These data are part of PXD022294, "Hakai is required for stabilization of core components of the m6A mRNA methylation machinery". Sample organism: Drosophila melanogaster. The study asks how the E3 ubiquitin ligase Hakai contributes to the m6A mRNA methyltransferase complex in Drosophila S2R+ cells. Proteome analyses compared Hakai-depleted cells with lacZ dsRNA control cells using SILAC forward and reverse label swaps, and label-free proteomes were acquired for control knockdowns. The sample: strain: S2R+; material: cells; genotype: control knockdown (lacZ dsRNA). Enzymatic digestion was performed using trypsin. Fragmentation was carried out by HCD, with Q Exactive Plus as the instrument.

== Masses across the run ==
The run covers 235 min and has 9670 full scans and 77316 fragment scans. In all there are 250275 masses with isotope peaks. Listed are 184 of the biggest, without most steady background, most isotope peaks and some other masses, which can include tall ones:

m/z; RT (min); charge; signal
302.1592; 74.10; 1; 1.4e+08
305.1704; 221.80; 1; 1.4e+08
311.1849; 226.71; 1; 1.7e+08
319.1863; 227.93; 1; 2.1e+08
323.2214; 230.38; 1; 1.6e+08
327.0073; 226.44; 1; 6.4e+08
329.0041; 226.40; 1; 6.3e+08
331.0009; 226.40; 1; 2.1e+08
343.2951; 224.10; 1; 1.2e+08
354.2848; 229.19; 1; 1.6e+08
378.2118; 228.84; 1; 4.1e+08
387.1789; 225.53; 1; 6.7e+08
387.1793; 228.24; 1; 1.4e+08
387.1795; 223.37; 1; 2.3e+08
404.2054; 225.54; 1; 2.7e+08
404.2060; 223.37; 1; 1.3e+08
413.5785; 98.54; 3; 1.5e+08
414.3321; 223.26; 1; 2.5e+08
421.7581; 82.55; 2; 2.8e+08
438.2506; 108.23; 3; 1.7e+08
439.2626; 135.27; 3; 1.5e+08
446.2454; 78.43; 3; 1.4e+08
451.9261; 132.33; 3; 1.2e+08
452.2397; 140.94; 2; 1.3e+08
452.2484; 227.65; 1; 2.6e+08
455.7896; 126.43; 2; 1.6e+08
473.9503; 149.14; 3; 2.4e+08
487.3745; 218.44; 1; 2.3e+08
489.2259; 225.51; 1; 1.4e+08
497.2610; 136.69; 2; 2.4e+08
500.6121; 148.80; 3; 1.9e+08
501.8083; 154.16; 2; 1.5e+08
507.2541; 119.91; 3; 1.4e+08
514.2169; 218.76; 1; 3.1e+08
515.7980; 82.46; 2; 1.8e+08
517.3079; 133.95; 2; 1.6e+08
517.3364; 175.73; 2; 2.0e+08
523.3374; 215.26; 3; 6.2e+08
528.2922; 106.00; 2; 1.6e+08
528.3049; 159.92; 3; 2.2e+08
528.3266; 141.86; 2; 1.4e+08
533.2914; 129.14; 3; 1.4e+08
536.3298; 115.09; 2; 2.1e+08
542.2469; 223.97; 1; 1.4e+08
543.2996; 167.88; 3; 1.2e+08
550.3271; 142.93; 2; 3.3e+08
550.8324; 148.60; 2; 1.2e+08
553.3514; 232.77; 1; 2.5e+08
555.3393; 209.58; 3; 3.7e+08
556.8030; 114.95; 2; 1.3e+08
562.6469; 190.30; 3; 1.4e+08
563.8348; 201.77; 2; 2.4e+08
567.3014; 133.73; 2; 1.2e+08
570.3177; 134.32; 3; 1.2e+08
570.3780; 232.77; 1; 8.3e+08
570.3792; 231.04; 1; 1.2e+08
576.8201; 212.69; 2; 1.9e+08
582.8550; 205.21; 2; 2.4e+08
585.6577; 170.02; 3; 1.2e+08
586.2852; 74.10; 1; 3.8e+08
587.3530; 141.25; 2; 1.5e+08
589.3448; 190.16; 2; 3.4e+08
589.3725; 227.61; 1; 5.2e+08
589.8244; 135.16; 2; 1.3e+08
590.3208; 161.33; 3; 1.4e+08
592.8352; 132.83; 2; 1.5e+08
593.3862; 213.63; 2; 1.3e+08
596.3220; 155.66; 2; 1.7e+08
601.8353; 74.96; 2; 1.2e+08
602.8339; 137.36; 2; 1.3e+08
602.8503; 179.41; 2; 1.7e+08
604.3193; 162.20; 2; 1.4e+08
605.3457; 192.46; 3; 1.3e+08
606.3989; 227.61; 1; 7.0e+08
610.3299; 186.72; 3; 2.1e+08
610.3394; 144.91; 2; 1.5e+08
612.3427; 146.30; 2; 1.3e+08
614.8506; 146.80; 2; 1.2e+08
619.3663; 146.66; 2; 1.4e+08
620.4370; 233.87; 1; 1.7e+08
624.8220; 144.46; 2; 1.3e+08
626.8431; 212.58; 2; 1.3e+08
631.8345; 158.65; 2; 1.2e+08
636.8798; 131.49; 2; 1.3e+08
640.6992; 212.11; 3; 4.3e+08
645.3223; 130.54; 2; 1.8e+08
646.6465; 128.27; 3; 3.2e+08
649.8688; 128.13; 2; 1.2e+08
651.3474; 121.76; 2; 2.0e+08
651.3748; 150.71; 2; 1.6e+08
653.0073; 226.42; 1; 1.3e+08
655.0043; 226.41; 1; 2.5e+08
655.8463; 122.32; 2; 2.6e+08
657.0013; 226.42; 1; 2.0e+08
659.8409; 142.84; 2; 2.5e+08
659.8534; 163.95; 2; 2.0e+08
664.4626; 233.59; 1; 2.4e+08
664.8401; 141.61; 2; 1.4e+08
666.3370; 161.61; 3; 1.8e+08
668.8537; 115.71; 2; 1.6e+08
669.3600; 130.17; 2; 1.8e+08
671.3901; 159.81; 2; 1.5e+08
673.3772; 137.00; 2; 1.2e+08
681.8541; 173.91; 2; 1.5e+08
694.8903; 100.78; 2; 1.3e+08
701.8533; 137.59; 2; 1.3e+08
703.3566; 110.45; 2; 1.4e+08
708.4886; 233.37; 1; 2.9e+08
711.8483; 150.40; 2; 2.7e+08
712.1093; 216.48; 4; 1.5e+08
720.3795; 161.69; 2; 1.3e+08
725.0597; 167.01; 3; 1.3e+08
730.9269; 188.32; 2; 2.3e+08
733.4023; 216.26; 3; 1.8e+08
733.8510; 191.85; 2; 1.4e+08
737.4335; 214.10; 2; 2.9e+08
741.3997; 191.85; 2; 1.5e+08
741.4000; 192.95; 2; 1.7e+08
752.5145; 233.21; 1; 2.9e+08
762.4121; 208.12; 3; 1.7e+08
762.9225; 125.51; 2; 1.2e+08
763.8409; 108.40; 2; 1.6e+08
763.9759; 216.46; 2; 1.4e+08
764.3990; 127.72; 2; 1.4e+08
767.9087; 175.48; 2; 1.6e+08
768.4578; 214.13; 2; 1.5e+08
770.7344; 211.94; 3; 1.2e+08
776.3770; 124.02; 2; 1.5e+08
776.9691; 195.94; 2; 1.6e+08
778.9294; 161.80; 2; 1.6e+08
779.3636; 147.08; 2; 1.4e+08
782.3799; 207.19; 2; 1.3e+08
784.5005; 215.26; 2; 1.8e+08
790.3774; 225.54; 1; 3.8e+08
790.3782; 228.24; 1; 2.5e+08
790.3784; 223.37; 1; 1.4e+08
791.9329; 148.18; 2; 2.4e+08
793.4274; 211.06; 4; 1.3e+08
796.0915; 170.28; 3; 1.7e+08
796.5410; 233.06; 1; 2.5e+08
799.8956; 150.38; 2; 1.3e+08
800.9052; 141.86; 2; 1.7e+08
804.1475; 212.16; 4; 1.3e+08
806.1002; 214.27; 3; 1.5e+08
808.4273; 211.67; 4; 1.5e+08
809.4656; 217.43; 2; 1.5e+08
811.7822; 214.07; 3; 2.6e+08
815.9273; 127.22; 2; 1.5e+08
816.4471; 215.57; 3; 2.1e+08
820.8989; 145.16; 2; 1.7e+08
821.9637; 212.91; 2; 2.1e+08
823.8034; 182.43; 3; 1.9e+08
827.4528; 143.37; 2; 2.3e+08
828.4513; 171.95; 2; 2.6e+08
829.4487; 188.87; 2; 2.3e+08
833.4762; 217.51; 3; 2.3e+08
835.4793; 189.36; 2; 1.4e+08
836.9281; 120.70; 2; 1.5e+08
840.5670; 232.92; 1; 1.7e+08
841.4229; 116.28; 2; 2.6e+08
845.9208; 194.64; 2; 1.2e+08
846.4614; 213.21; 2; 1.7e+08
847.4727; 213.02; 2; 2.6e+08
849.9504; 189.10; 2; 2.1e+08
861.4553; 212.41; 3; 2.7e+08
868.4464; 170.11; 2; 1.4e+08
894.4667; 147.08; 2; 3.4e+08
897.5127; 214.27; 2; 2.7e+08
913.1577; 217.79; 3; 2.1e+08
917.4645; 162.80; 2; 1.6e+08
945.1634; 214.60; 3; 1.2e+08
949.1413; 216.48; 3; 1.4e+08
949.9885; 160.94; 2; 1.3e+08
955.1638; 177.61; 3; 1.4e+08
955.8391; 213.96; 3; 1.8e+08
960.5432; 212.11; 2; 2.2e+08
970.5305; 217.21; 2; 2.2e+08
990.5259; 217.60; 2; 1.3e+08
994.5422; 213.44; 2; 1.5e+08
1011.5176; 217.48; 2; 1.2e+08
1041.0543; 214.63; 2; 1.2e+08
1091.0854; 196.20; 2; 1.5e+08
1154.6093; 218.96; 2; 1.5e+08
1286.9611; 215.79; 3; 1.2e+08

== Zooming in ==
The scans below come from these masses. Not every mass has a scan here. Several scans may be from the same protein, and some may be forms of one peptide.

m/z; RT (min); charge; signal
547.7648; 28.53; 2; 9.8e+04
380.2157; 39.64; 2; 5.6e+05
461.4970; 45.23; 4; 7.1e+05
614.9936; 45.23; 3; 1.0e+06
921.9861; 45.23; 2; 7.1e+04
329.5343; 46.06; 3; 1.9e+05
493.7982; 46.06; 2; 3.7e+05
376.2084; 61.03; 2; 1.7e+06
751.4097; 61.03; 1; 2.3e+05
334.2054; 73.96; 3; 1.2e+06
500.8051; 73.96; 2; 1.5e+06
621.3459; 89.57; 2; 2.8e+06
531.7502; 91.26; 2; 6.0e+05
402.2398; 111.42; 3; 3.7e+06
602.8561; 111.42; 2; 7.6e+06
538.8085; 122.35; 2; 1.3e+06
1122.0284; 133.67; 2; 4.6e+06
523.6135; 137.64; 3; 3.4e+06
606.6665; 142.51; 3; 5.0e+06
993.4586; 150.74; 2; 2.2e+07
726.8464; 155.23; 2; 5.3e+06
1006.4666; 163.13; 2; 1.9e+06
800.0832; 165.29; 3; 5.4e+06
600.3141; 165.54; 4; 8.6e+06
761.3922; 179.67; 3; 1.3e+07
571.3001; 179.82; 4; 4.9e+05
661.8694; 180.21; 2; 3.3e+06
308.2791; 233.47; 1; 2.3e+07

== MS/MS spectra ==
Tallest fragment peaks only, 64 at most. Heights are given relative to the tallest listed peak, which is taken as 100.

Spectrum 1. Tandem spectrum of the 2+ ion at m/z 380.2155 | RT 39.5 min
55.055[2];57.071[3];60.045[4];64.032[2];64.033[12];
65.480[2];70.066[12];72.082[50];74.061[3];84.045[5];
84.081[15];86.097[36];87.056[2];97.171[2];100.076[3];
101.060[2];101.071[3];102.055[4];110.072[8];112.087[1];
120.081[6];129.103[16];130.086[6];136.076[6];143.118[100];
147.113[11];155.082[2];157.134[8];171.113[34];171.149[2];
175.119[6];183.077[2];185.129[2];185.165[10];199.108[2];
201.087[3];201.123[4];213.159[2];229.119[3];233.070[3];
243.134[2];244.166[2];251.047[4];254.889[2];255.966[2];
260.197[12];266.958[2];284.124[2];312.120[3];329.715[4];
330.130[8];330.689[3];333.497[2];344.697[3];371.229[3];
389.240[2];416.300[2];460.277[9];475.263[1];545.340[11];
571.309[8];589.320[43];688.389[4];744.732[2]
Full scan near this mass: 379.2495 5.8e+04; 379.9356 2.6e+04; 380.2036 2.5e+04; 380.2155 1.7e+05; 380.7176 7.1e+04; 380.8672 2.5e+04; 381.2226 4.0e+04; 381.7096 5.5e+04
Match: AVEAELK
Estimated confidence: 0.50
Also possible: AVEAEIK (0.50)
I/L variants: identical fragment masses.
Explained peaks for the first candidate: a2 = 143.118, imm(V) = 72.082, y5 = 589.320, imm(L/I) = 86.097, b2 = 171.113, y1-H2O = 129.103, imm(K-NH3) = 84.081, y2 = 260.197, y1 = 147.113, y4 = 460.277, y5-H2O = 571.309, int EAE = 330.130, y1-NH3 = 130.086, imm(E-H2O) = 84.045, imm(E) = 102.055, y6 = 688.389, int VE-CO = 201.123, y3-H2O = 371.229, int EA = 201.087, int VE = 229.119, y6 2+ = 344.697, int EAE-H2O = 312.120, int EA-H2O = 183.077, int EL = 243.134, y3 = 389.240

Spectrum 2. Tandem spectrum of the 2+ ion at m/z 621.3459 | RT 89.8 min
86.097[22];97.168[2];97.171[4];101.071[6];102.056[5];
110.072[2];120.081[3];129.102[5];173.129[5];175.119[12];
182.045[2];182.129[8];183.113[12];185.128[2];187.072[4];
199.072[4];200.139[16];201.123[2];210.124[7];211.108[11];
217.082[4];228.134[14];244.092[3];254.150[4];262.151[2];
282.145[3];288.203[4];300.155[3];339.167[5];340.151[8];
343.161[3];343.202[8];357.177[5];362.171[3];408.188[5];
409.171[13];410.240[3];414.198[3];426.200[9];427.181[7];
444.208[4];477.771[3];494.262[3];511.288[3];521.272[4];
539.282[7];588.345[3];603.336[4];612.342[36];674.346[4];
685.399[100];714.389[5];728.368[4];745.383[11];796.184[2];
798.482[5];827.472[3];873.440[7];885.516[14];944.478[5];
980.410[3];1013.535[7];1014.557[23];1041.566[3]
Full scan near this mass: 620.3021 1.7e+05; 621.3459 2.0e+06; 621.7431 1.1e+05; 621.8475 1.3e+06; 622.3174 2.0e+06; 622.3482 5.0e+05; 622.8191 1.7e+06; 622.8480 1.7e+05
Match: QVESIPATQIR
Estimated confidence: 0.99
Also possible: none in contention
Explained peaks: y6 = 685.399, p-H2O 2+ = 612.342, y9 = 1014.557, imm(L/I) = 86.097, a2 = 200.139, b2 = 228.134, y8 = 885.516, y1 = 175.119, int SI-H2O = 183.113, b2-NH3 = 211.108, b4-H2O = 426.200, b3-NH3 = 340.151, y6 2+ = 343.202, b4-NH3 = 427.181, b5-H2O = 539.282, b2-H2O = 210.124, a1 = 101.071, imm(E) = 102.056, b3-H2O = 339.167, b3 = 357.177, y7 = 798.482, int SI-CO = 173.129, b4 = 444.208, y2 = 288.203, int ES-H2O = 199.072, int ES = 217.082, int PATQI = 511.288, y5 = 588.345, int SI = 201.123
Looks chimeric with: EGIAQAEQEIR, charge 2, m/z 622.32; its peaks: b2 = 187.072, b3 = 300.155, y5 = 674.346, y6 = 745.383, y7 = 873.440, y8 = 944.478

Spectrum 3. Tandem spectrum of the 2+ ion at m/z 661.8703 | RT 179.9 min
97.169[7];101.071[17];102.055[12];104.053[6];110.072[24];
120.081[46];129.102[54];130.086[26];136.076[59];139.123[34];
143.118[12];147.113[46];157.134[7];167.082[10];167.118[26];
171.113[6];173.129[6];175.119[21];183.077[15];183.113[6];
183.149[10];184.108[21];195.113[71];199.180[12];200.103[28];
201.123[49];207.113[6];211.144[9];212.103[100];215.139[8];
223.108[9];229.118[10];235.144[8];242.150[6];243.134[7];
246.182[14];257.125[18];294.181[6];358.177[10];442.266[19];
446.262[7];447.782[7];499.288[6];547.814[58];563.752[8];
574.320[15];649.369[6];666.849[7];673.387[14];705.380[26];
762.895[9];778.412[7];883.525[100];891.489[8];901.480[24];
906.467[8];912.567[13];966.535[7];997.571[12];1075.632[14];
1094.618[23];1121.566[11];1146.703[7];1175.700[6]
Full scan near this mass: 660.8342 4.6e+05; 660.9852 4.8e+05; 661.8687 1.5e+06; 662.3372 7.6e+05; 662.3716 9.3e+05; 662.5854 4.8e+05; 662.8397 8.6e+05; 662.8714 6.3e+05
Match: DLPNPLVQLADK
Estimated confidence: 0.99
Also possible: none in contention
Explained peaks: y8 = 883.525, y10 2+ = 547.814, y1-H2O = 129.102, a2 = 201.123, y1 = 147.113, y1-NH3 = 130.086, y10 = 1094.618, y8 2+ = 442.266, imm(Q) = 101.071, y5 = 574.320, y6 = 673.387, y9 = 997.571, b2 = 229.118, y4 = 446.262, int PNPLVQ = 649.369, y9 2+ = 499.288

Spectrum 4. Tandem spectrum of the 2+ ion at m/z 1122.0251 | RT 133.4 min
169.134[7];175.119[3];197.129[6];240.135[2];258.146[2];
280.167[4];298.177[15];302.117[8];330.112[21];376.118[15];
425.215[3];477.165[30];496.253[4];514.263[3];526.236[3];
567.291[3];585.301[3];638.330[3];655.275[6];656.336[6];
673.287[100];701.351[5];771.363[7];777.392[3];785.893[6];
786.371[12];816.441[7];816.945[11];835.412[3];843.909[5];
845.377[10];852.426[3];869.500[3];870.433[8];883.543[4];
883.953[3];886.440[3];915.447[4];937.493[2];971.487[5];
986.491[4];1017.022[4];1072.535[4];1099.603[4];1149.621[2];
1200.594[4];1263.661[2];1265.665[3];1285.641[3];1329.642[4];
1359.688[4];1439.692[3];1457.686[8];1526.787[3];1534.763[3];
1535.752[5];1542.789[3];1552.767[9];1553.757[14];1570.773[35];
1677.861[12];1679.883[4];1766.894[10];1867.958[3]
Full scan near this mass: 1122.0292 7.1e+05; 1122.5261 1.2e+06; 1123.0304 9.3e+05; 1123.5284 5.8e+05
Match: EKNAAAADVTTQEQLPVTC[+125.0477]E
Estimated confidence: 0.99
Also possible: none in contention
Explained peaks: y5 = 673.287, b15 = 1570.773, y3 = 477.165, int TC[+125.0477] = 330.112, int PVT = 298.177, y2 = 376.118, b15-NH3 = 1553.757, y6 = 786.371, b17 = 1766.894, b15-H2O = 1552.767, b9 = 870.433, b14 = 1457.686, int TC[+125.0477]-CO = 302.117, int PV-CO = 169.134, b8 = 771.363, int PV = 197.129, b7 = 656.336, y5-H2O = 655.275, b15 2+ = 785.893, b10 = 971.487, int PVT-H2O = 280.167, b12 = 1200.594, b13 = 1329.642, b5-H2O = 496.253, b11 = 1072.535, int PVTC[+125.0477] = 526.236, b6-H2O = 567.291, b6 = 585.301, b7-H2O = 638.330, b14-H2O = 1439.692, b5 = 514.263, b18 = 1867.958, b17 2+ = 883.953, b9-H2O = 852.426, b4-H2O = 425.215, b2 = 258.146, b2-H2O = 240.135

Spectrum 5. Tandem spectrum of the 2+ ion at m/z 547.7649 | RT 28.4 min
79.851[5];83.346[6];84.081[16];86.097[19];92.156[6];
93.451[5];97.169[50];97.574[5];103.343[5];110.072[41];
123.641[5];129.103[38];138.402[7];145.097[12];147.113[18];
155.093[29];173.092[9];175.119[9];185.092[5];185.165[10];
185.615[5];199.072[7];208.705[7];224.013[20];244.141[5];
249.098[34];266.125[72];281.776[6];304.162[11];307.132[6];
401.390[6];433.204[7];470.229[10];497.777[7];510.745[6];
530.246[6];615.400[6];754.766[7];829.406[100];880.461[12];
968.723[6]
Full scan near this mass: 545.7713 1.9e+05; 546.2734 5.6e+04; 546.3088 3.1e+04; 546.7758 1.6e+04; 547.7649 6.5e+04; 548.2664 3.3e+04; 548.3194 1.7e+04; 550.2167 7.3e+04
Match: HQPALDEER
Estimated confidence: 0.60
Also possible: none in contention
Explained peaks: y7 = 829.406, b2 = 266.125, imm(H) = 110.072, b2-NH3 = 249.098, imm(L/I) = 86.097, y2 = 304.162, y8-H2O 2+ = 470.229, y1 = 175.119, y3 = 433.204

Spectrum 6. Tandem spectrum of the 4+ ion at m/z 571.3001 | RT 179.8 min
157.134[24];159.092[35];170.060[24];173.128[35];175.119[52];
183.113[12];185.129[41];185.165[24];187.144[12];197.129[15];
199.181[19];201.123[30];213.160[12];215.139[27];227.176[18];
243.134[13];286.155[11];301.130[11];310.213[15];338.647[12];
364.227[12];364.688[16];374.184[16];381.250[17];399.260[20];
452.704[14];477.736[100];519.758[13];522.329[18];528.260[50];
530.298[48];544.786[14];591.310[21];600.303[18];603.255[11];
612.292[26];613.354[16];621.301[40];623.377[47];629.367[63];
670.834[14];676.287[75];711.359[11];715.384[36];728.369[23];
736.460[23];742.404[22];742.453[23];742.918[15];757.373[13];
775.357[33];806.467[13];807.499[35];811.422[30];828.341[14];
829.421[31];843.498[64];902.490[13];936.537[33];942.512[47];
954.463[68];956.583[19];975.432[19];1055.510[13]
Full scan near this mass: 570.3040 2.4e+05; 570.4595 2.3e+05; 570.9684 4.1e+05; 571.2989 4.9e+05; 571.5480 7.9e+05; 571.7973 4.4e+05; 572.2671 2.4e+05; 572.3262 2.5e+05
Match: KLEELESLVWTPEHSLTDR
Estimated confidence: 0.90
Also possible: none in contention
Explained peaks: y8 2+ = 477.736, y8 = 954.463, y1 = 175.119, y9 2+ = 528.260, b8 = 942.512, y10 2+ = 621.301, imm(W) = 159.092, b7-H2O = 811.422, y10-H2O 2+ = 612.292, y6 = 728.369, b6 = 742.404, y5 = 591.310, y6 2+ = 364.688, b5 = 613.354, y11 2+ = 670.834, y9 = 1055.510
Looks chimeric with: M[+15.9949]REWGVEAITYLVK, charge 3, m/z 570.97; its peaks: y4 = 522.329, y5 = 623.377, b5 = 676.287, y6 = 736.460, b6 = 775.357, y7 = 807.499, y8 = 936.537, b8 = 975.432

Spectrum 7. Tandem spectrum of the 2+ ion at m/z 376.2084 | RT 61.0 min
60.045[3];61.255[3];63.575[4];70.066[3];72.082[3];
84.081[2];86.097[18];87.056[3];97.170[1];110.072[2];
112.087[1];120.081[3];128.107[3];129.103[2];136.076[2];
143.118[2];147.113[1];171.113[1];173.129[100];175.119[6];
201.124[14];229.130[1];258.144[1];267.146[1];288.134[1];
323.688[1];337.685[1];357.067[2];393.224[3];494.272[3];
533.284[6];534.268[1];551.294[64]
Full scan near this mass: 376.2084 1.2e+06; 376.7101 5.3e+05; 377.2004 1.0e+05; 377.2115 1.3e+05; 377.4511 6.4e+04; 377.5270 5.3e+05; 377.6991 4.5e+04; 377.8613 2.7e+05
Match: SIGTFAR
Estimated confidence: 0.95
Also possible: none in contention
Explained peaks: a2 = 173.129, y5 = 551.294, imm(L/I) = 86.097, b2 = 201.124, y1 = 175.119, y5-H2O = 533.284, imm(F) = 120.081, a1 = 60.045, y3 = 393.224, y4 = 494.272, int IG-CO = 143.118, y5-H2O 2+ = 267.146, y5-NH3 = 534.268, y2-NH3 = 229.130, b3 = 258.144, int IG = 171.113, imm(R-NH3) = 112.087, y6-H2O 2+ = 323.688

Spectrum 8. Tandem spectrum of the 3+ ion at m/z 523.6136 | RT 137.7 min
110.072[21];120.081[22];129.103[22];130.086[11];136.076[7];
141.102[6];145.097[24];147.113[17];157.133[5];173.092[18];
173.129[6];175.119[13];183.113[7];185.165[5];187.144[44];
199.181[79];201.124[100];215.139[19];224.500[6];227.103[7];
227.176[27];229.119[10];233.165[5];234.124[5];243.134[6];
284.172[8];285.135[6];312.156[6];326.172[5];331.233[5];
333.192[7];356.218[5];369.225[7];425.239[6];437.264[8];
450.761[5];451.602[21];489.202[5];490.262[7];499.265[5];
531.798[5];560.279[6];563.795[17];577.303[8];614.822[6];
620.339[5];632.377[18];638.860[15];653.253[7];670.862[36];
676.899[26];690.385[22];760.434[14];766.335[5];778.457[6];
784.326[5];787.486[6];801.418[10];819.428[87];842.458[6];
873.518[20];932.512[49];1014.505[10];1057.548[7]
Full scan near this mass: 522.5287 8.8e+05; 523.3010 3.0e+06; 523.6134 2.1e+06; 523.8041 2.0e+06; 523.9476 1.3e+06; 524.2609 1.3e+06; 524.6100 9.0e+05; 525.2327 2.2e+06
Match: DITLFHAM[+15.9949]NILHK
Estimated confidence: 0.99
Also possible: none in contention
Explained peaks: a2 = 201.124, y11 2+ = 670.862, y1-H2O = 129.103, imm(F) = 120.081, imm(H) = 110.072, y1 = 147.113, y9 2+ = 563.795, y11-CH4SO 2+ = 638.860, y1-NH3 = 130.086, b2 = 229.119, y2 = 284.172, y8 2+ = 490.262, y7-CH4SO = 778.457, y7 = 842.458, b3-H2O = 312.156, b4-H2O = 425.239, y10 2+ = 620.339, y9-CH4SO 2+ = 531.798, int TLFH = 499.265

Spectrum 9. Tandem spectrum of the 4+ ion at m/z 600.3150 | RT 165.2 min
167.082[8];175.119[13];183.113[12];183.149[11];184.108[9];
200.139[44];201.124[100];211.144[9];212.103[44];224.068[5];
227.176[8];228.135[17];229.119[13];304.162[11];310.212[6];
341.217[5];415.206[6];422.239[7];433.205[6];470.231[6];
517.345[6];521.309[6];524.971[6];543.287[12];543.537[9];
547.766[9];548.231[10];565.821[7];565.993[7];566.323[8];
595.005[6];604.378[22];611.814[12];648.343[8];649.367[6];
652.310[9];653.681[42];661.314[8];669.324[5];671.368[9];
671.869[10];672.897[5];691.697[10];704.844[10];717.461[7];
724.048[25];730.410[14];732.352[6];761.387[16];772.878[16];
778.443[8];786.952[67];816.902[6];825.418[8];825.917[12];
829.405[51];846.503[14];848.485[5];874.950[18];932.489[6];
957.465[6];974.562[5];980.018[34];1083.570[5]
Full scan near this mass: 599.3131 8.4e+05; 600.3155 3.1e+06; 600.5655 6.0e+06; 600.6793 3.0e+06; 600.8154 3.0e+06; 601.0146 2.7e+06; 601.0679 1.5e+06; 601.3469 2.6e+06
Match: DLPNPLVQLADKHQPALDEER
Estimated confidence: 0.99
Also possible: none in contention
Explained peaks: a2 = 201.124, y7 = 829.405, int PN = 212.103, int VQ-CO = 200.139, y17 3+ = 653.681, y17 2+ = 980.018, y19 3+ = 724.048, y15 2+ = 874.950, int VQ = 228.135, y13 2+ = 761.387, b2 = 229.119, y1 = 175.119, y10 2+ = 611.814, y14 2+ isotope = 825.917, y19 4+ = 543.287, int LP-CO = 183.149, y2 = 304.162, y12 2+ = 704.844, y4 = 548.231, y18 3+ = 691.697, int PN-CO = 184.108, y9 2+ = 547.766, int LP = 211.144, y19 4+ isotope = 543.537, y14 2+ = 825.418, y5 = 661.314, int LPNP = 422.239, y8 = 957.465, y14-NH3 2+ = 816.902, y12 3+ = 470.231, y3 = 433.205, y6 = 732.352, int PNPLVQ = 649.367, int PLV = 310.212, y7 2+ = 415.206, int PNPLV = 521.309, y11 2+ = 669.324, int LVQ = 341.217

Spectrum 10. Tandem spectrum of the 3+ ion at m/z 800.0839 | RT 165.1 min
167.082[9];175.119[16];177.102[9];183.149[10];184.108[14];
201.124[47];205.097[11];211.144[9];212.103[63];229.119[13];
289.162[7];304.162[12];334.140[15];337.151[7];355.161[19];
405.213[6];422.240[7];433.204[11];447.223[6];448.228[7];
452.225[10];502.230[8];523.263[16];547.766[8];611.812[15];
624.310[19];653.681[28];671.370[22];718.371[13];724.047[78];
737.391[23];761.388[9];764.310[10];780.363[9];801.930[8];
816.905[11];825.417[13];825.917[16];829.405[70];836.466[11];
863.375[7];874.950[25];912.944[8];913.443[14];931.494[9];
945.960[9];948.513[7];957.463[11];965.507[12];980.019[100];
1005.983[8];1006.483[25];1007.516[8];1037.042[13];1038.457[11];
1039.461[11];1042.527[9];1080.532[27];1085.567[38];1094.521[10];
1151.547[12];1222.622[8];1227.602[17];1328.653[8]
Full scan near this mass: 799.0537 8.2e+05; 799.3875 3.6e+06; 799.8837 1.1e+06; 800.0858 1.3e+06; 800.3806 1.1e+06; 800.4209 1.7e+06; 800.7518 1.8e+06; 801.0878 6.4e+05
Same neutral mass as scan 9, in a different charge state and at about the same time. Recurring here: that scan's y8, y9 2+, y10 2+, y13 2+, y14 2+, y15 2+, y17 2+ and y19 3+.
Match: DLPNPLVQLADKHQPALDEER
Estimated confidence: 0.99
Also possible: none in contention
Explained peaks: y17 2+ = 980.019, y19 3+ = 724.047, y7 = 829.405, a2 = 201.124, y19 2+ = 1085.567, y15 2+ = 874.950, y14 2+ isotope = 825.917, y1 = 175.119, y10 2+ = 611.812, y14 2+ = 825.417, b2 = 229.119, y18 2+ = 1037.042, y2 = 304.162, y3 = 433.204, y14-NH3 2+ = 816.905, y8 = 957.463, y9 = 1094.521, int ADKH = 452.225, y13 2+ = 761.388, y16 2+ = 931.494, y10 = 1222.622, y9 2+ = 547.766, int LPNP = 422.240

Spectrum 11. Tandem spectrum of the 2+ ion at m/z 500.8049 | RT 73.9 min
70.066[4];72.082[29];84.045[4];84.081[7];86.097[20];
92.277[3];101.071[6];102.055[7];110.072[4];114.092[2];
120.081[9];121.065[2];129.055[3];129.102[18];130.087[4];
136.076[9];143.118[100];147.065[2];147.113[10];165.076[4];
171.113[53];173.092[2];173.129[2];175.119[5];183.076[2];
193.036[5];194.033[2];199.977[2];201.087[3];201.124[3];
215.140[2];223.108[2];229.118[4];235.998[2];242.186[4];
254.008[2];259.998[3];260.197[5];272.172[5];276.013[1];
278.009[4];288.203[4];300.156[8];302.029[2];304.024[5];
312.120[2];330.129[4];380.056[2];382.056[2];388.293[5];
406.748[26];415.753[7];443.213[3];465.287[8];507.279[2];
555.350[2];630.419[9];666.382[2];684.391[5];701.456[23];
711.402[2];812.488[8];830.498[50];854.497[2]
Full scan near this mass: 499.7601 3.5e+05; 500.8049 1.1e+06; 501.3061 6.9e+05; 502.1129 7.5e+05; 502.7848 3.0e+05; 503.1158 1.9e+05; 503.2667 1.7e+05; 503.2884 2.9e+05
Match: AVEAELKLK
Estimated confidence: 0.99
Also possible: none in contention
Explained peaks: a2 = 143.118, b2 = 171.113, y7 = 830.498, imm(V) = 72.082, y7-H2O 2+ = 406.748, y6 = 701.456, imm(L/I) = 86.097, y1-H2O = 129.102, y1 = 147.113, y5 = 630.419, y8 2+ = 465.287, y7-H2O = 812.488, b3 = 300.156, imm(K-NH3) = 84.081, y7 2+ = 415.753, imm(E) = 102.055, y2 = 260.197, y3 = 388.293, int EAE = 330.129, y1-NH3 = 130.087, int VE = 229.118, imm(E-H2O) = 84.045, y2-H2O = 242.186, int EA = 201.087, int VE-CO = 201.124, int EAEL = 443.213, int EA-H2O = 183.076, int EAE-H2O = 312.120, b8 = 854.497, int EA-CO = 173.092

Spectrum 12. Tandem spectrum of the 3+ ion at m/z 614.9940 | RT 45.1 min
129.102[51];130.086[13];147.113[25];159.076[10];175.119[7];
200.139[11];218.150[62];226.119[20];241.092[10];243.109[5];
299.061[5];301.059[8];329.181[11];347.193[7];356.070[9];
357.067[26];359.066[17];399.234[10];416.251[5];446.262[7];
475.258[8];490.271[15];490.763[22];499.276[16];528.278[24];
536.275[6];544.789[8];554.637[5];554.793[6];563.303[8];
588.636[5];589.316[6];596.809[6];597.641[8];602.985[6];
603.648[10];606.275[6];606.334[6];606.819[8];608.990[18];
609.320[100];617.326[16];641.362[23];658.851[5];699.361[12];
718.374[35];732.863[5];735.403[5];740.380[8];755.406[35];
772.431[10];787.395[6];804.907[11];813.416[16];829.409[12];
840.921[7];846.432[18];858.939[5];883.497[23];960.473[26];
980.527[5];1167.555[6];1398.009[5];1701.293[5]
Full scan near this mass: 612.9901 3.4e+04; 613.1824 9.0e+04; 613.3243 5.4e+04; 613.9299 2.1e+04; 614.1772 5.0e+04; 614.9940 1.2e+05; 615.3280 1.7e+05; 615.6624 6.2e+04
Match: RIEELNKNQTGNVEAK
Estimated confidence: 0.99
Also possible: none in contention
Explained peaks: p-NH3 3+ = 609.320, y2 = 218.150, y1-H2O = 129.102, y7 = 718.374, b6 = 755.406, y9 = 960.473, y1 = 147.113, b4 = 528.278, b5 = 641.362, b7 = 883.497, b8-NH3 2+ = 490.763, y8 = 846.432, p-H2O 3+ = 608.990, b14 2+ = 813.416, b8 2+ = 499.276, y6 = 617.326, b8-H2O 2+ = 490.271, y1-NH3 = 130.086, y8-NH3 = 829.409, b12 2+ = 699.361, b14-NH3 2+ = 804.907, y3-H2O = 329.181, y2-H2O = 200.139, b3 = 399.234, int TG = 159.076, b9 2+ = 563.303, b13-NH3 2+ = 740.380, y10 2+ = 544.789, y3 = 347.193, y4 = 446.262, y10-NH3 2+ = 536.275, b9-NH3 2+ = 554.793, y14 2+ = 787.395, int NQ = 243.109

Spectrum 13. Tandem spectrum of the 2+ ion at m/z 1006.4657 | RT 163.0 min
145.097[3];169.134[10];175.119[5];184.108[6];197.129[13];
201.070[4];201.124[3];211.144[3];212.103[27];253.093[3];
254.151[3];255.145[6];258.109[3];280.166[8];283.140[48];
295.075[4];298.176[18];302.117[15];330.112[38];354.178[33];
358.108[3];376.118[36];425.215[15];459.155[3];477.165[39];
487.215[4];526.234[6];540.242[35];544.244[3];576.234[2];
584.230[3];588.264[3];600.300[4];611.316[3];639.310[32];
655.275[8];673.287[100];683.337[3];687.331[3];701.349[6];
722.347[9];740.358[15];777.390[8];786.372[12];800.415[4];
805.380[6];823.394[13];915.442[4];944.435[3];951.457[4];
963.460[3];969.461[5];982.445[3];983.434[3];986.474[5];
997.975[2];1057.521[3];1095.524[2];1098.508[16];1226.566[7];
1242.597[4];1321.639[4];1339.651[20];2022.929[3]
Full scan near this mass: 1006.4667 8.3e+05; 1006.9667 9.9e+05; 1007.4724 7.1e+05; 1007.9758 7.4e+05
Relative to scan 4, the neutral mass is about 231.12 Da lighter. Recurring here: scan 4's y2, y3, y5 and y6. Moved by the same mass: that scan's b5 to 283.140 (b3 here), b6 to 354.178 (b4 here), b7 to 425.215 (b5 here), b8 to 540.242 (b6 here), b9 to 639.310 (b7 here).
Match: [+26.0157]-NAAAADVTTQEQLPVTC[+125.0477]E
Estimated confidence: 0.90
Also possible: none in contention
Explained peaks: y5 = 673.287, b3 = 283.140, y3 = 477.165, int TC[+125.0477] = 330.112, y2 = 376.118, b6 = 540.242, b4 = 354.178, b7 = 639.310, b2 = 212.103, b13 = 1339.651, int PVT = 298.176, b11 = 1098.508, b8 = 740.358, b5 = 425.215, int TC[+125.0477]-CO = 302.117, b9-H2O = 823.394, int PV = 197.129, y6 = 786.372, int PV-CO = 169.134, b8-H2O = 722.347, int PVT-H2O = 280.166, y5-H2O = 655.275, b12 = 1226.566, a2 = 184.108, a3 = 255.145, int PVTC[+125.0477] = 526.234, b10 = 969.461, b10-H2O = 951.457, int TQEQ = 487.215, b13-H2O = 1321.639, a7 = 611.316, int VT = 201.124, y2-H2O = 358.108, int QE = 258.109, int LP = 211.144, y3-H2O = 459.155, y4 = 576.234

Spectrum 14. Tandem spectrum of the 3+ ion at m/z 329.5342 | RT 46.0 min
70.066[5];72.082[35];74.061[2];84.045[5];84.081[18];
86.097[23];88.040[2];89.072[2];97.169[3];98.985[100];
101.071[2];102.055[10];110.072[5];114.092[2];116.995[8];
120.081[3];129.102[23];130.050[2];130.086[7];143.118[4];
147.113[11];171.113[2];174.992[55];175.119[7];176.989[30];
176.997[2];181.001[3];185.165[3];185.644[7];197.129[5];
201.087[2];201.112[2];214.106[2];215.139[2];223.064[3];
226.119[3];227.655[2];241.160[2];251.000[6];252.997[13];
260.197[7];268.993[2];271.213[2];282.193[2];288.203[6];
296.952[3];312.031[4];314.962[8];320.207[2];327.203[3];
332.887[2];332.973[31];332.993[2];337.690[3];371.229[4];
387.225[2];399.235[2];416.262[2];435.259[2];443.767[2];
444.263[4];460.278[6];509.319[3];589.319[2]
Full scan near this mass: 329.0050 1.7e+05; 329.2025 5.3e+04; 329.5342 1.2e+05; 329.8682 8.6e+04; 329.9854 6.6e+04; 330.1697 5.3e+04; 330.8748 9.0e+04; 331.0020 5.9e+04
Match: VKAVEAELK
Estimated confidence: 0.98
Also possible: none in contention
Explained peaks: imm(V) = 72.082, imm(L/I) = 86.097, y1-H2O = 129.102, imm(K-NH3) = 84.081, y1 = 147.113, imm(E) = 102.055, y1-NH3 = 130.086, y2 = 260.197, y4 = 460.278, imm(E-H2O) = 84.045, y3-H2O = 371.229, y8 2+ = 444.263, a3 = 271.213, y8-H2O 2+ = 435.259, y5 = 589.319, y1 2+ = 74.061

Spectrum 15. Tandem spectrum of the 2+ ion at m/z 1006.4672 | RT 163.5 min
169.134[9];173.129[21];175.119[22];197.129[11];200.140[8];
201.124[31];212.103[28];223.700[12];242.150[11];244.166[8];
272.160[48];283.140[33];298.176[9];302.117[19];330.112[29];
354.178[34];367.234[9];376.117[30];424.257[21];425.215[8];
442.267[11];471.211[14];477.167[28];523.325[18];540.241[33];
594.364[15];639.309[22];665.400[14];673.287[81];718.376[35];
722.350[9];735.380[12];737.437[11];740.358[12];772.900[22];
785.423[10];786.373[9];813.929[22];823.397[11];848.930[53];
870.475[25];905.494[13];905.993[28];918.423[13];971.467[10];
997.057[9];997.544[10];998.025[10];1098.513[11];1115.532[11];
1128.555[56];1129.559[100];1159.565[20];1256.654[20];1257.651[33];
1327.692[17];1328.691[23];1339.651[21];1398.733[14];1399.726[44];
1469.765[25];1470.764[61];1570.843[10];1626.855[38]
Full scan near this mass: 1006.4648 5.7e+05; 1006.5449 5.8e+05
The same precursor as scan 13 and at about the same time. Shared peaks include that scan's b7, b8, b11, b13, y2, y3, y5 and y6.
Match: [+26.0157]-NAAAADVTTQEQLPVTC[+125.0477]E
Estimated confidence: 0.85
Also possible: none in contention
Explained peaks: y5 = 673.287, b4 = 354.178, b3 = 283.140, b6 = 540.241, y2 = 376.117, b2 = 212.103, y3 = 477.167, b7 = 639.309, b13 = 1339.651, b8 = 740.358, b11 = 1098.513, b9-H2O = 823.397, b8-H2O = 722.350, y6 = 786.373, int PVT = 298.176, b5 = 425.215

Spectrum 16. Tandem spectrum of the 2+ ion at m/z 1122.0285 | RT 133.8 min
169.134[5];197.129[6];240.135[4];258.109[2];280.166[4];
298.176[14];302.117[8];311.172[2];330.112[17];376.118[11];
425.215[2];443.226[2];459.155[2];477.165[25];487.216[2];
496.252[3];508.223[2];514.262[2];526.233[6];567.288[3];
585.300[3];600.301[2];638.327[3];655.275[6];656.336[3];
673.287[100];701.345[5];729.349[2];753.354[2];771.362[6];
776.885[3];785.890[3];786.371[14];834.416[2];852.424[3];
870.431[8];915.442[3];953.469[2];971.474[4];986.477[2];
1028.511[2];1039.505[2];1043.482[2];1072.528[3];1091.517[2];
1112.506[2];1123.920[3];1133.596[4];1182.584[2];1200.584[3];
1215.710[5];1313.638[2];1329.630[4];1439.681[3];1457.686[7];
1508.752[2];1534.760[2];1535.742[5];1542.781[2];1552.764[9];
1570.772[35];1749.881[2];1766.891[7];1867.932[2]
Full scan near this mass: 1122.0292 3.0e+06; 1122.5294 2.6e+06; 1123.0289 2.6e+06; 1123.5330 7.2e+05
Same precursor as scan 4 and at about the same time. The peaks in common include that scan's b15, b15 2+, b17, b18, y2, y3, y5 and y6.
Match: EKNAAAADVTTQEQLPVTC[+125.0477]E
Estimated confidence: 0.99
Also possible: none in contention
Explained peaks: y5 = 673.287, b15 = 1570.772, y3 = 477.165, int TC[+125.0477] = 330.112, y6 = 786.371, int PVT = 298.176, y2 = 376.118, b15-H2O = 1552.764, b9 = 870.431, int TC[+125.0477]-CO = 302.117, b17 = 1766.891, b14 = 1457.686, y5-H2O = 655.275, b8 = 771.362, int PVTC[+125.0477] = 526.233, int PV = 197.129, int PV-CO = 169.134, int PVT-H2O = 280.166, b10 = 971.474, b13 = 1329.630, b2-H2O = 240.135, b12 = 1200.584, b6 = 585.300, b7-H2O = 638.327, b5-H2O = 496.252, b9-H2O = 852.424, b7 = 656.336, b6-H2O = 567.288, b11 = 1072.528, b14-H2O = 1439.681, b15 2+ = 785.890, b15-H2O 2+ = 776.885, a15 = 1542.781, b8-H2O = 753.354, b5 = 514.262, b10-H2O = 953.469, b14 2+ = 729.349, b16 2+ = 834.416, b17-NH3 = 1749.881, b4-H2O = 425.215, y3-H2O = 459.155, b19-H2O 2+ = 1039.505, b12-H2O = 1182.584, int QE = 258.109, b4 = 443.226, int TQEQ = 487.216, b18 = 1867.932

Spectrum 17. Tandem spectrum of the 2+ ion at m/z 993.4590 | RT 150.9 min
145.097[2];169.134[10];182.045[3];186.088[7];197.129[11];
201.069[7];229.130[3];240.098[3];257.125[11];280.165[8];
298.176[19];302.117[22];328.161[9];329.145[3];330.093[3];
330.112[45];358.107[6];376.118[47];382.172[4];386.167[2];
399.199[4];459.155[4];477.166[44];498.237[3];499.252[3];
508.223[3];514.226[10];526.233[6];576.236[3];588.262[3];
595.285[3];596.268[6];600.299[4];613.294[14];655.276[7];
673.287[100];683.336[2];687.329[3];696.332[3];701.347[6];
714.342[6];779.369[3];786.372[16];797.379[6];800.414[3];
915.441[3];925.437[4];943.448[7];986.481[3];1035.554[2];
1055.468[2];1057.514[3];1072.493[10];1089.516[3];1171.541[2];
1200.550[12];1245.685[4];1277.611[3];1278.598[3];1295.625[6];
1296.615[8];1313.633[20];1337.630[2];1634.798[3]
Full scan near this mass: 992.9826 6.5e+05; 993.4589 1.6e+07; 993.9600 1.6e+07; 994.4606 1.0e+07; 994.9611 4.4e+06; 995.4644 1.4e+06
Against scan 13, this peptide measures about 26.01 Da lighter. Shared peaks include that scan's y2, y3, y4, y5 and y6. Shifted by that mass: that scan's b2 to 186.088, b3 to 257.125, b4 to 328.161, b5 to 399.199, b6 to 514.226.
Match: NAAAADVTTQEQLPVTC[+125.0477]E
Estimated confidence: 0.99
Also possible: none in contention
Explained peaks: y5 = 673.287, y2 = 376.118, int TC[+125.0477] = 330.112, y3 = 477.166, int TC[+125.0477]-CO = 302.117, b13 = 1313.633, int PVT = 298.176, y6 = 786.372, b7 = 613.294, b12 = 1200.550, int PV = 197.129, b3 = 257.125, int PV-CO = 169.134, b6 = 514.226, b11 = 1072.493, b4 = 328.161, b13-NH3 = 1296.615, int PVT-H2O = 280.165, b2 = 186.088, y5-H2O = 655.276, b10 = 943.448, b8 = 714.342, b9-H2O = 797.379, y2-H2O = 358.107, b13-H2O = 1295.625, int PVTC[+125.0477] = 526.233, b7-NH3 = 596.268, b5 = 399.199, y3-H2O = 459.155, b5-NH3 = 382.172, b10-H2O = 925.437, y4 = 576.236, b8-H2O = 696.332, int AAAD = 329.145, a3 = 229.130, b7-H2O = 595.285, b3-NH3 = 240.098, int QEQL = 499.252, b11-NH3 = 1055.468, y9 = 1171.541, int QEQ = 386.167

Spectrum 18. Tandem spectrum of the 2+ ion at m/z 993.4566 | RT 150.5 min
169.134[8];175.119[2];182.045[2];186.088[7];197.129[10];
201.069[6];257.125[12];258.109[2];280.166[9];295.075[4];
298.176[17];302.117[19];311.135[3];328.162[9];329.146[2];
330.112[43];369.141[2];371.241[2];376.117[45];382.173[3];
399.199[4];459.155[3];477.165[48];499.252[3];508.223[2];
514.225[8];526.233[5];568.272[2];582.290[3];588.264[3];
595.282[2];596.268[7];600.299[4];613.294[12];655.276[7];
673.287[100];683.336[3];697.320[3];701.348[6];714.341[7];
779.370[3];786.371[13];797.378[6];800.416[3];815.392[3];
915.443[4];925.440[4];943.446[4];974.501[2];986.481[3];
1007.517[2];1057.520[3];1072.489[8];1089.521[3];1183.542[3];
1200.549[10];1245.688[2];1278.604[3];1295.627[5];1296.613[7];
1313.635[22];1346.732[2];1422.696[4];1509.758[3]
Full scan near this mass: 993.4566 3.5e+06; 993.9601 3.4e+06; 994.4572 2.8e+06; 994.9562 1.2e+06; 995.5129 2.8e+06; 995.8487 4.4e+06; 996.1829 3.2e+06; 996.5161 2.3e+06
Same precursor as scan 17 and at about the same time. Recurring here: that scan's b10, b11, b12, b13, y2, y3, y5 and y6.
Match: NAAAADVTTQEQLPVTC[+125.0477]E
Estimated confidence: 0.99
Also possible: none in contention
Explained peaks: y5 = 673.287, y3 = 477.165, y2 = 376.117, int TC[+125.0477] = 330.112, b13 = 1313.635, int TC[+125.0477]-CO = 302.117, int PVT = 298.176, y6 = 786.371, b7 = 613.294, b3 = 257.125, b12 = 1200.549, int PV = 197.129, b4 = 328.162, int PVT-H2O = 280.166, b6 = 514.225, int PV-CO = 169.134, b11 = 1072.489, b8 = 714.341, b7-NH3 = 596.268, b2 = 186.088, y5-H2O = 655.276, b13-NH3 = 1296.613, b9-H2O = 797.378, b13-H2O = 1295.627, int PVTC[+125.0477] = 526.233, b5 = 399.199, b10 = 943.446, b10-H2O = 925.440, b5-NH3 = 382.173, y3-H2O = 459.155, b9 = 815.392, b8-NH3 = 697.320, int QEQL = 499.252, b15 = 1509.758, b4-NH3 = 311.135, b7-H2O = 595.282, int QE = 258.109, int AAAD = 329.146

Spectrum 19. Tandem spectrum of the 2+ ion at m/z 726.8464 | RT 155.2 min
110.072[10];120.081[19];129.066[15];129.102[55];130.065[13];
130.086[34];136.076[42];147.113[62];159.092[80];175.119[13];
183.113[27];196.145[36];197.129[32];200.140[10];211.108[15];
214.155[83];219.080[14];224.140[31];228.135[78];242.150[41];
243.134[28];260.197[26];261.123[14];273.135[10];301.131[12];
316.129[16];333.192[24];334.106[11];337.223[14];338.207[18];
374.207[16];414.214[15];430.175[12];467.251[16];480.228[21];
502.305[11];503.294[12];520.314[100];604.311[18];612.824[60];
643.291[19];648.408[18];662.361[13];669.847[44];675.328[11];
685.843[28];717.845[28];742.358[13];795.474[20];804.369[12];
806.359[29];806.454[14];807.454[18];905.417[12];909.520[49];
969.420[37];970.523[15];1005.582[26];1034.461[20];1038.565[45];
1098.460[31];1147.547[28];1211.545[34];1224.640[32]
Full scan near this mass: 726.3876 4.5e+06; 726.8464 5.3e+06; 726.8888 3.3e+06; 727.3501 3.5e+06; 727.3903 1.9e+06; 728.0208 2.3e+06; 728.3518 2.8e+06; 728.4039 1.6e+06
Match: QIIEYYYM[+15.9949]WK
Estimated confidence: 0.99
Also possible: none in contention
Explained peaks: a2 = 214.155, imm(W) = 159.092, y1 = 147.113, y1-H2O = 129.102, imm(Y) = 136.076, b2 = 242.150, y6 = 969.420, y1-NH3 = 130.086, y8 = 1211.545, y7 = 1098.460, b2-H2O = 224.140, y5 = 806.359, p-H2O 2+ = 717.845, y8-CH4SO = 1147.547, y2 = 333.192, y3 = 480.228, y7-CH4SO = 1034.461, y4 = 643.291, b3-NH3 = 338.207, b4-NH3 = 467.251, b3-H2O = 337.223, y5-CH4SO = 742.358, y6-CH4SO = 905.417
Looks chimeric with: LNWENFKPYIK, charge 2, m/z 726.39; its peaks: b2 = 228.135, y2 = 260.197, b3 = 414.214, y4 = 520.314, y5 = 648.408, y6 = 795.474, b6 = 804.369, y7 = 909.520, y8 = 1038.565, y9 = 1224.640

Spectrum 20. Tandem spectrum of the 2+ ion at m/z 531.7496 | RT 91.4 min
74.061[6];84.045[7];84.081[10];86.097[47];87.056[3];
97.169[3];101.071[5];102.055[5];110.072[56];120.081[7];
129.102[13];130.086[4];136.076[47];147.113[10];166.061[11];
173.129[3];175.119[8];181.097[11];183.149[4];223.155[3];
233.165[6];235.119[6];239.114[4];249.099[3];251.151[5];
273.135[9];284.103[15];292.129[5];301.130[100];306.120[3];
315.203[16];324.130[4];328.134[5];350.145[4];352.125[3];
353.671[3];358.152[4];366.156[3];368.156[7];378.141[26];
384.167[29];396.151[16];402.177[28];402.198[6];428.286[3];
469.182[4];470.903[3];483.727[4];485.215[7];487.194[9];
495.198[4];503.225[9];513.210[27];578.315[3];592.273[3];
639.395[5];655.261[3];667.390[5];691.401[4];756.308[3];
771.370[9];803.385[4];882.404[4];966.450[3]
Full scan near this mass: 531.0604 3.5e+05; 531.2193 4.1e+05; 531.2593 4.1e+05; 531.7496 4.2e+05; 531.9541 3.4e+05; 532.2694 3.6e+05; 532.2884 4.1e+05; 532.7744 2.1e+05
Match: YQC[+125.0477]DIPAK
Estimated confidence: 0.90
Also possible: none in contention
Explained peaks: imm(L/I) = 86.097, imm(Y) = 136.076, y3 = 315.203, y1-H2O = 129.102, y1 = 147.113, imm(K-NH3) = 84.081, y6 = 771.370, imm(Q-NH3) = 84.045, imm(Q) = 101.071, b2 = 292.129, y1-NH3 = 130.086, y7-NH3 = 882.404, y4 = 428.286

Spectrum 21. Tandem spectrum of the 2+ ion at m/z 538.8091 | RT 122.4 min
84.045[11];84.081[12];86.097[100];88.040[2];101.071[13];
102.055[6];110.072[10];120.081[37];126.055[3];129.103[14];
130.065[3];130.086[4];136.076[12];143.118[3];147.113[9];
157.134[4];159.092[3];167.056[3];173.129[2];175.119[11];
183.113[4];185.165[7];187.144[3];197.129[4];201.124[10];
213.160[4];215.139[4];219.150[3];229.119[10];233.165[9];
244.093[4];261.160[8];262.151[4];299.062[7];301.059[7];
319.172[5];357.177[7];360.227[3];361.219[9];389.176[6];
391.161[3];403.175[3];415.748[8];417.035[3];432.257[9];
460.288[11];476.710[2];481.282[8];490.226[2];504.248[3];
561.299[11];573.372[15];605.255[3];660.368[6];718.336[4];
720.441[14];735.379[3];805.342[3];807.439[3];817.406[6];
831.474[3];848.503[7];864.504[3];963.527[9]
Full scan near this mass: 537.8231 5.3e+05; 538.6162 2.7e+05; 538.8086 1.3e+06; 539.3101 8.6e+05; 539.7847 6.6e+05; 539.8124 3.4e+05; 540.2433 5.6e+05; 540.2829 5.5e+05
Match: IDQFLVVSR
Estimated confidence: 0.99
Also possible: none in contention
Explained peaks: imm(L/I) = 86.097, imm(F) = 120.081, y5 = 573.372, y6 = 720.441, imm(Q) = 101.071, y1 = 175.119, y4 = 460.288, imm(Q-NH3) = 84.045, a2 = 201.124, b2 = 229.119, int FL-CO = 233.165, y3 = 361.219, y8 = 963.527, y7-H2O 2+ = 415.748, int FL = 261.160, b3 = 357.177, int LV-CO = 185.165, y7 = 848.503, int DQ = 244.093, y2 = 262.151, int LV = 213.160, y7-NH3 = 831.474, int FLV = 360.227, b4 = 504.248, int DQF = 391.161, imm(D) = 88.040

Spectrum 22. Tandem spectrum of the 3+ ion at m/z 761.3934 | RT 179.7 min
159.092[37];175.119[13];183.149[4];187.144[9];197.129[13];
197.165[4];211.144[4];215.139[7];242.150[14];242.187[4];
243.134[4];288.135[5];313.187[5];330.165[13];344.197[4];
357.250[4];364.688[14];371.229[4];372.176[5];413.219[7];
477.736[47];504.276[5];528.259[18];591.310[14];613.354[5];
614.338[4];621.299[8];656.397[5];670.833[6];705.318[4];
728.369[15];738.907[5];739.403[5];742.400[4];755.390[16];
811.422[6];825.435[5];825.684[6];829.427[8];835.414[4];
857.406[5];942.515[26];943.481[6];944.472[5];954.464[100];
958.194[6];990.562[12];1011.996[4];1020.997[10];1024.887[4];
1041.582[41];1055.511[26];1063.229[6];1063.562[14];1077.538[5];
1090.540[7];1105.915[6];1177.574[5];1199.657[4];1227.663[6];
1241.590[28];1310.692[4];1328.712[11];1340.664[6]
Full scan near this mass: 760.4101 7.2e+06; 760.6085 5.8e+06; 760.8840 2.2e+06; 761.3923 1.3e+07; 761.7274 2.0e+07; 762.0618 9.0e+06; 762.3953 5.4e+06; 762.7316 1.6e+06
The same neutral mass as scan 6, in a different charge state and at about the same time. The peaks in common include scan 6's y6, y6 2+, y8, y8 2+, y9, y9 2+, y10 2+ and y11 2+.
Match: KLEELESLVWTPEHSLTDR
Estimated confidence: 0.99
Also possible: none in contention
Explained peaks: y8 = 954.464, y8 2+ = 477.736, b9 = 1041.582, imm(W) = 159.092, y10 = 1241.590, b8 = 942.515, y9 = 1055.511, y9 2+ = 528.259, p-H2O 3+ = 755.390, y6 = 728.369, y5 = 591.310, y6 2+ = 364.688, y1 = 175.119, int LES = 330.165, int LT-H2O = 197.129, b11 = 1328.712, y17 2+ = 1020.997, int LT-CO = 187.144, y10 2+ = 621.299, b7 = 829.427, int LT = 215.139, b10 = 1227.663, b7-H2O = 811.422, y11 2+ = 670.833, y11 = 1340.664, y7 = 857.406, b5 = 613.354, y18 2+ = 1077.538, y4 = 504.276, int LEE = 372.176, int WT = 288.135, b6 = 742.400, b11-H2O = 1310.692, b10 2+ = 614.338, b2 = 242.187, int LE = 243.134, y14 2+ = 835.414, b3 = 371.229, y17-H2O 2+ = 1011.996

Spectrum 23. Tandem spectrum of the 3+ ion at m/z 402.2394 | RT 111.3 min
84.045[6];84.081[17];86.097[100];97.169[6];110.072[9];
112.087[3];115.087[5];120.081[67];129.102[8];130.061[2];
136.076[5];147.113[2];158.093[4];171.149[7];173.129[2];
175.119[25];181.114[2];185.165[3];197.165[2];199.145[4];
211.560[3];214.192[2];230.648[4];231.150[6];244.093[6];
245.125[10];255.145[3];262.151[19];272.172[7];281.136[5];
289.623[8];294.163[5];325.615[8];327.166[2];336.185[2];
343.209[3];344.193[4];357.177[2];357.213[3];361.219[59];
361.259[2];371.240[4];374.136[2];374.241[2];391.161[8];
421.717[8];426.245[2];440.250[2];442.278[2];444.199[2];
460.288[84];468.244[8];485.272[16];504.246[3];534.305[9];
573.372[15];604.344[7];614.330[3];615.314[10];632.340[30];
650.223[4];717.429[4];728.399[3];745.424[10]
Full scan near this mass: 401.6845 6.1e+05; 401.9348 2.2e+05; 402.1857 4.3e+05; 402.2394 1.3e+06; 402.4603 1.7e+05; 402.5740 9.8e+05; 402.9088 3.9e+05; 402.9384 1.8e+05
Against scan 21, this peptide measures about 128.09 Da heavier. The peaks in common include that scan's y1, y2, y3, y4 and y5. Shifted by that mass: that scan's b2 to 357.213 (b3 here), b3 to 485.272 (b4 here), b4 to 632.340 (b5 here).
Match: KIDQFLVVSR
Estimated confidence: 0.99
Also possible: none in contention
Explained peaks: imm(L/I) = 86.097, y4 = 460.288, imm(F) = 120.081, y3 = 361.219, b5 = 632.340, y1 = 175.119, y2 = 262.151, imm(K-NH3) = 84.081, b4 = 485.272, y5 = 573.372, b6 = 745.424, y2-NH3 = 245.125, b5-NH3 = 615.314, b4-NH3 = 468.244, int DQF = 391.161, int VV-CO = 171.149, a5 = 604.344, int DQ = 244.093, imm(Q-NH3) = 84.045, y1-NH3 = 158.093, a6 = 717.429, int VV = 199.145, y3-NH3 = 344.193, y4 2+ = 230.648, b5-H2O = 614.330, b3 = 357.213, int IDQF = 504.246, y3-H2O = 343.209, b6-NH3 = 728.399, imm(R-NH3) = 112.087, a2 = 214.192, int IDQ = 357.177, y3 2+ = 181.114, y4-H2O = 442.278

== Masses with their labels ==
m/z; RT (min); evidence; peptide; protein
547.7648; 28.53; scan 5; HQPALDEER (uncertain); MTA1-like, if the peptide is right
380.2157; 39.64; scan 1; AVEAELK (I or L uncertain); MTA1-like
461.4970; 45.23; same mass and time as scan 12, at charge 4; RIEELNKNQTGNVEAK; MTA1-like
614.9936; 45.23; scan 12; RIEELNKNQTGNVEAK; MTA1-like
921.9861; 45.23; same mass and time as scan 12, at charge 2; RIEELNKNQTGNVEAK; MTA1-like
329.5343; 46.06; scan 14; VKAVEAELK; MTA1-like
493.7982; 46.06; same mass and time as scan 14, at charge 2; VKAVEAELK; MTA1-like
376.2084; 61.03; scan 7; SIGTFAR; MTA1-like
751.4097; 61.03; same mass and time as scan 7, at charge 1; SIGTFAR; MTA1-like
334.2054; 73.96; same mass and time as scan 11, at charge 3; AVEAELKLK; MTA1-like
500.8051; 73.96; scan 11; AVEAELKLK; MTA1-like
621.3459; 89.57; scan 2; QVESIPATQIR; MTA1-like
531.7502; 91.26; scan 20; YQC[+125.0477]DIPAK; MTA1-like
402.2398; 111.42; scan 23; KIDQFLVVSR; MTA1-like
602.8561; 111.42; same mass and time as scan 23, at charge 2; KIDQFLVVSR; MTA1-like
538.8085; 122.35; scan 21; IDQFLVVSR; MTA1-like
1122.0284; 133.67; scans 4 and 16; EKNAAAADVTTQEQLPVTC[+125.0477]E; Akap200
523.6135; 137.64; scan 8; DITLFHAM[+15.9949]NILHK; MTA1-like
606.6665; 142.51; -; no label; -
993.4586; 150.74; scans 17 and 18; NAAAADVTTQEQLPVTC[+125.0477]E; Akap200
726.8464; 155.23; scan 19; QIIEYYYM[+15.9949]WK; MTA1-like
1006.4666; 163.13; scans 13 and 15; [+26.0157]-NAAAADVTTQEQLPVTC[+125.0477]E; Akap200
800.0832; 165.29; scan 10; DLPNPLVQLADKHQPALDEER; MTA1-like
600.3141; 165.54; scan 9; DLPNPLVQLADKHQPALDEER; MTA1-like
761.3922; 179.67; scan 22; KLEELESLVWTPEHSLTDR; MTA1-like
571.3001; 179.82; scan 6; KLEELESLVWTPEHSLTDR; MTA1-like
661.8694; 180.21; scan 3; DLPNPLVQLADK; MTA1-like
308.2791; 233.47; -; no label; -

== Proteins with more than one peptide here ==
- Scans 1, 2, 3, 6, 7, 8, 9, 10, 11, 12, 14, 19, 20, 21, 22 and 23: 14 peptides of Metastasis-associated protein MTA3 (MTA1-like, Q6AWS2). These scans cover residues 35-50, 59-79, 151-161, 211-218, 228-263, 286-298, 360-369 and 380-390 of its 857 residues. Scan 5 may belong here too.
- Scans 4, 13, 15, 16, 17 and 18: 2 peptides of A-kinase anchor protein 200 (Akap200, Q9VLL3). These scans cover residues 734-753 of its 753 residues.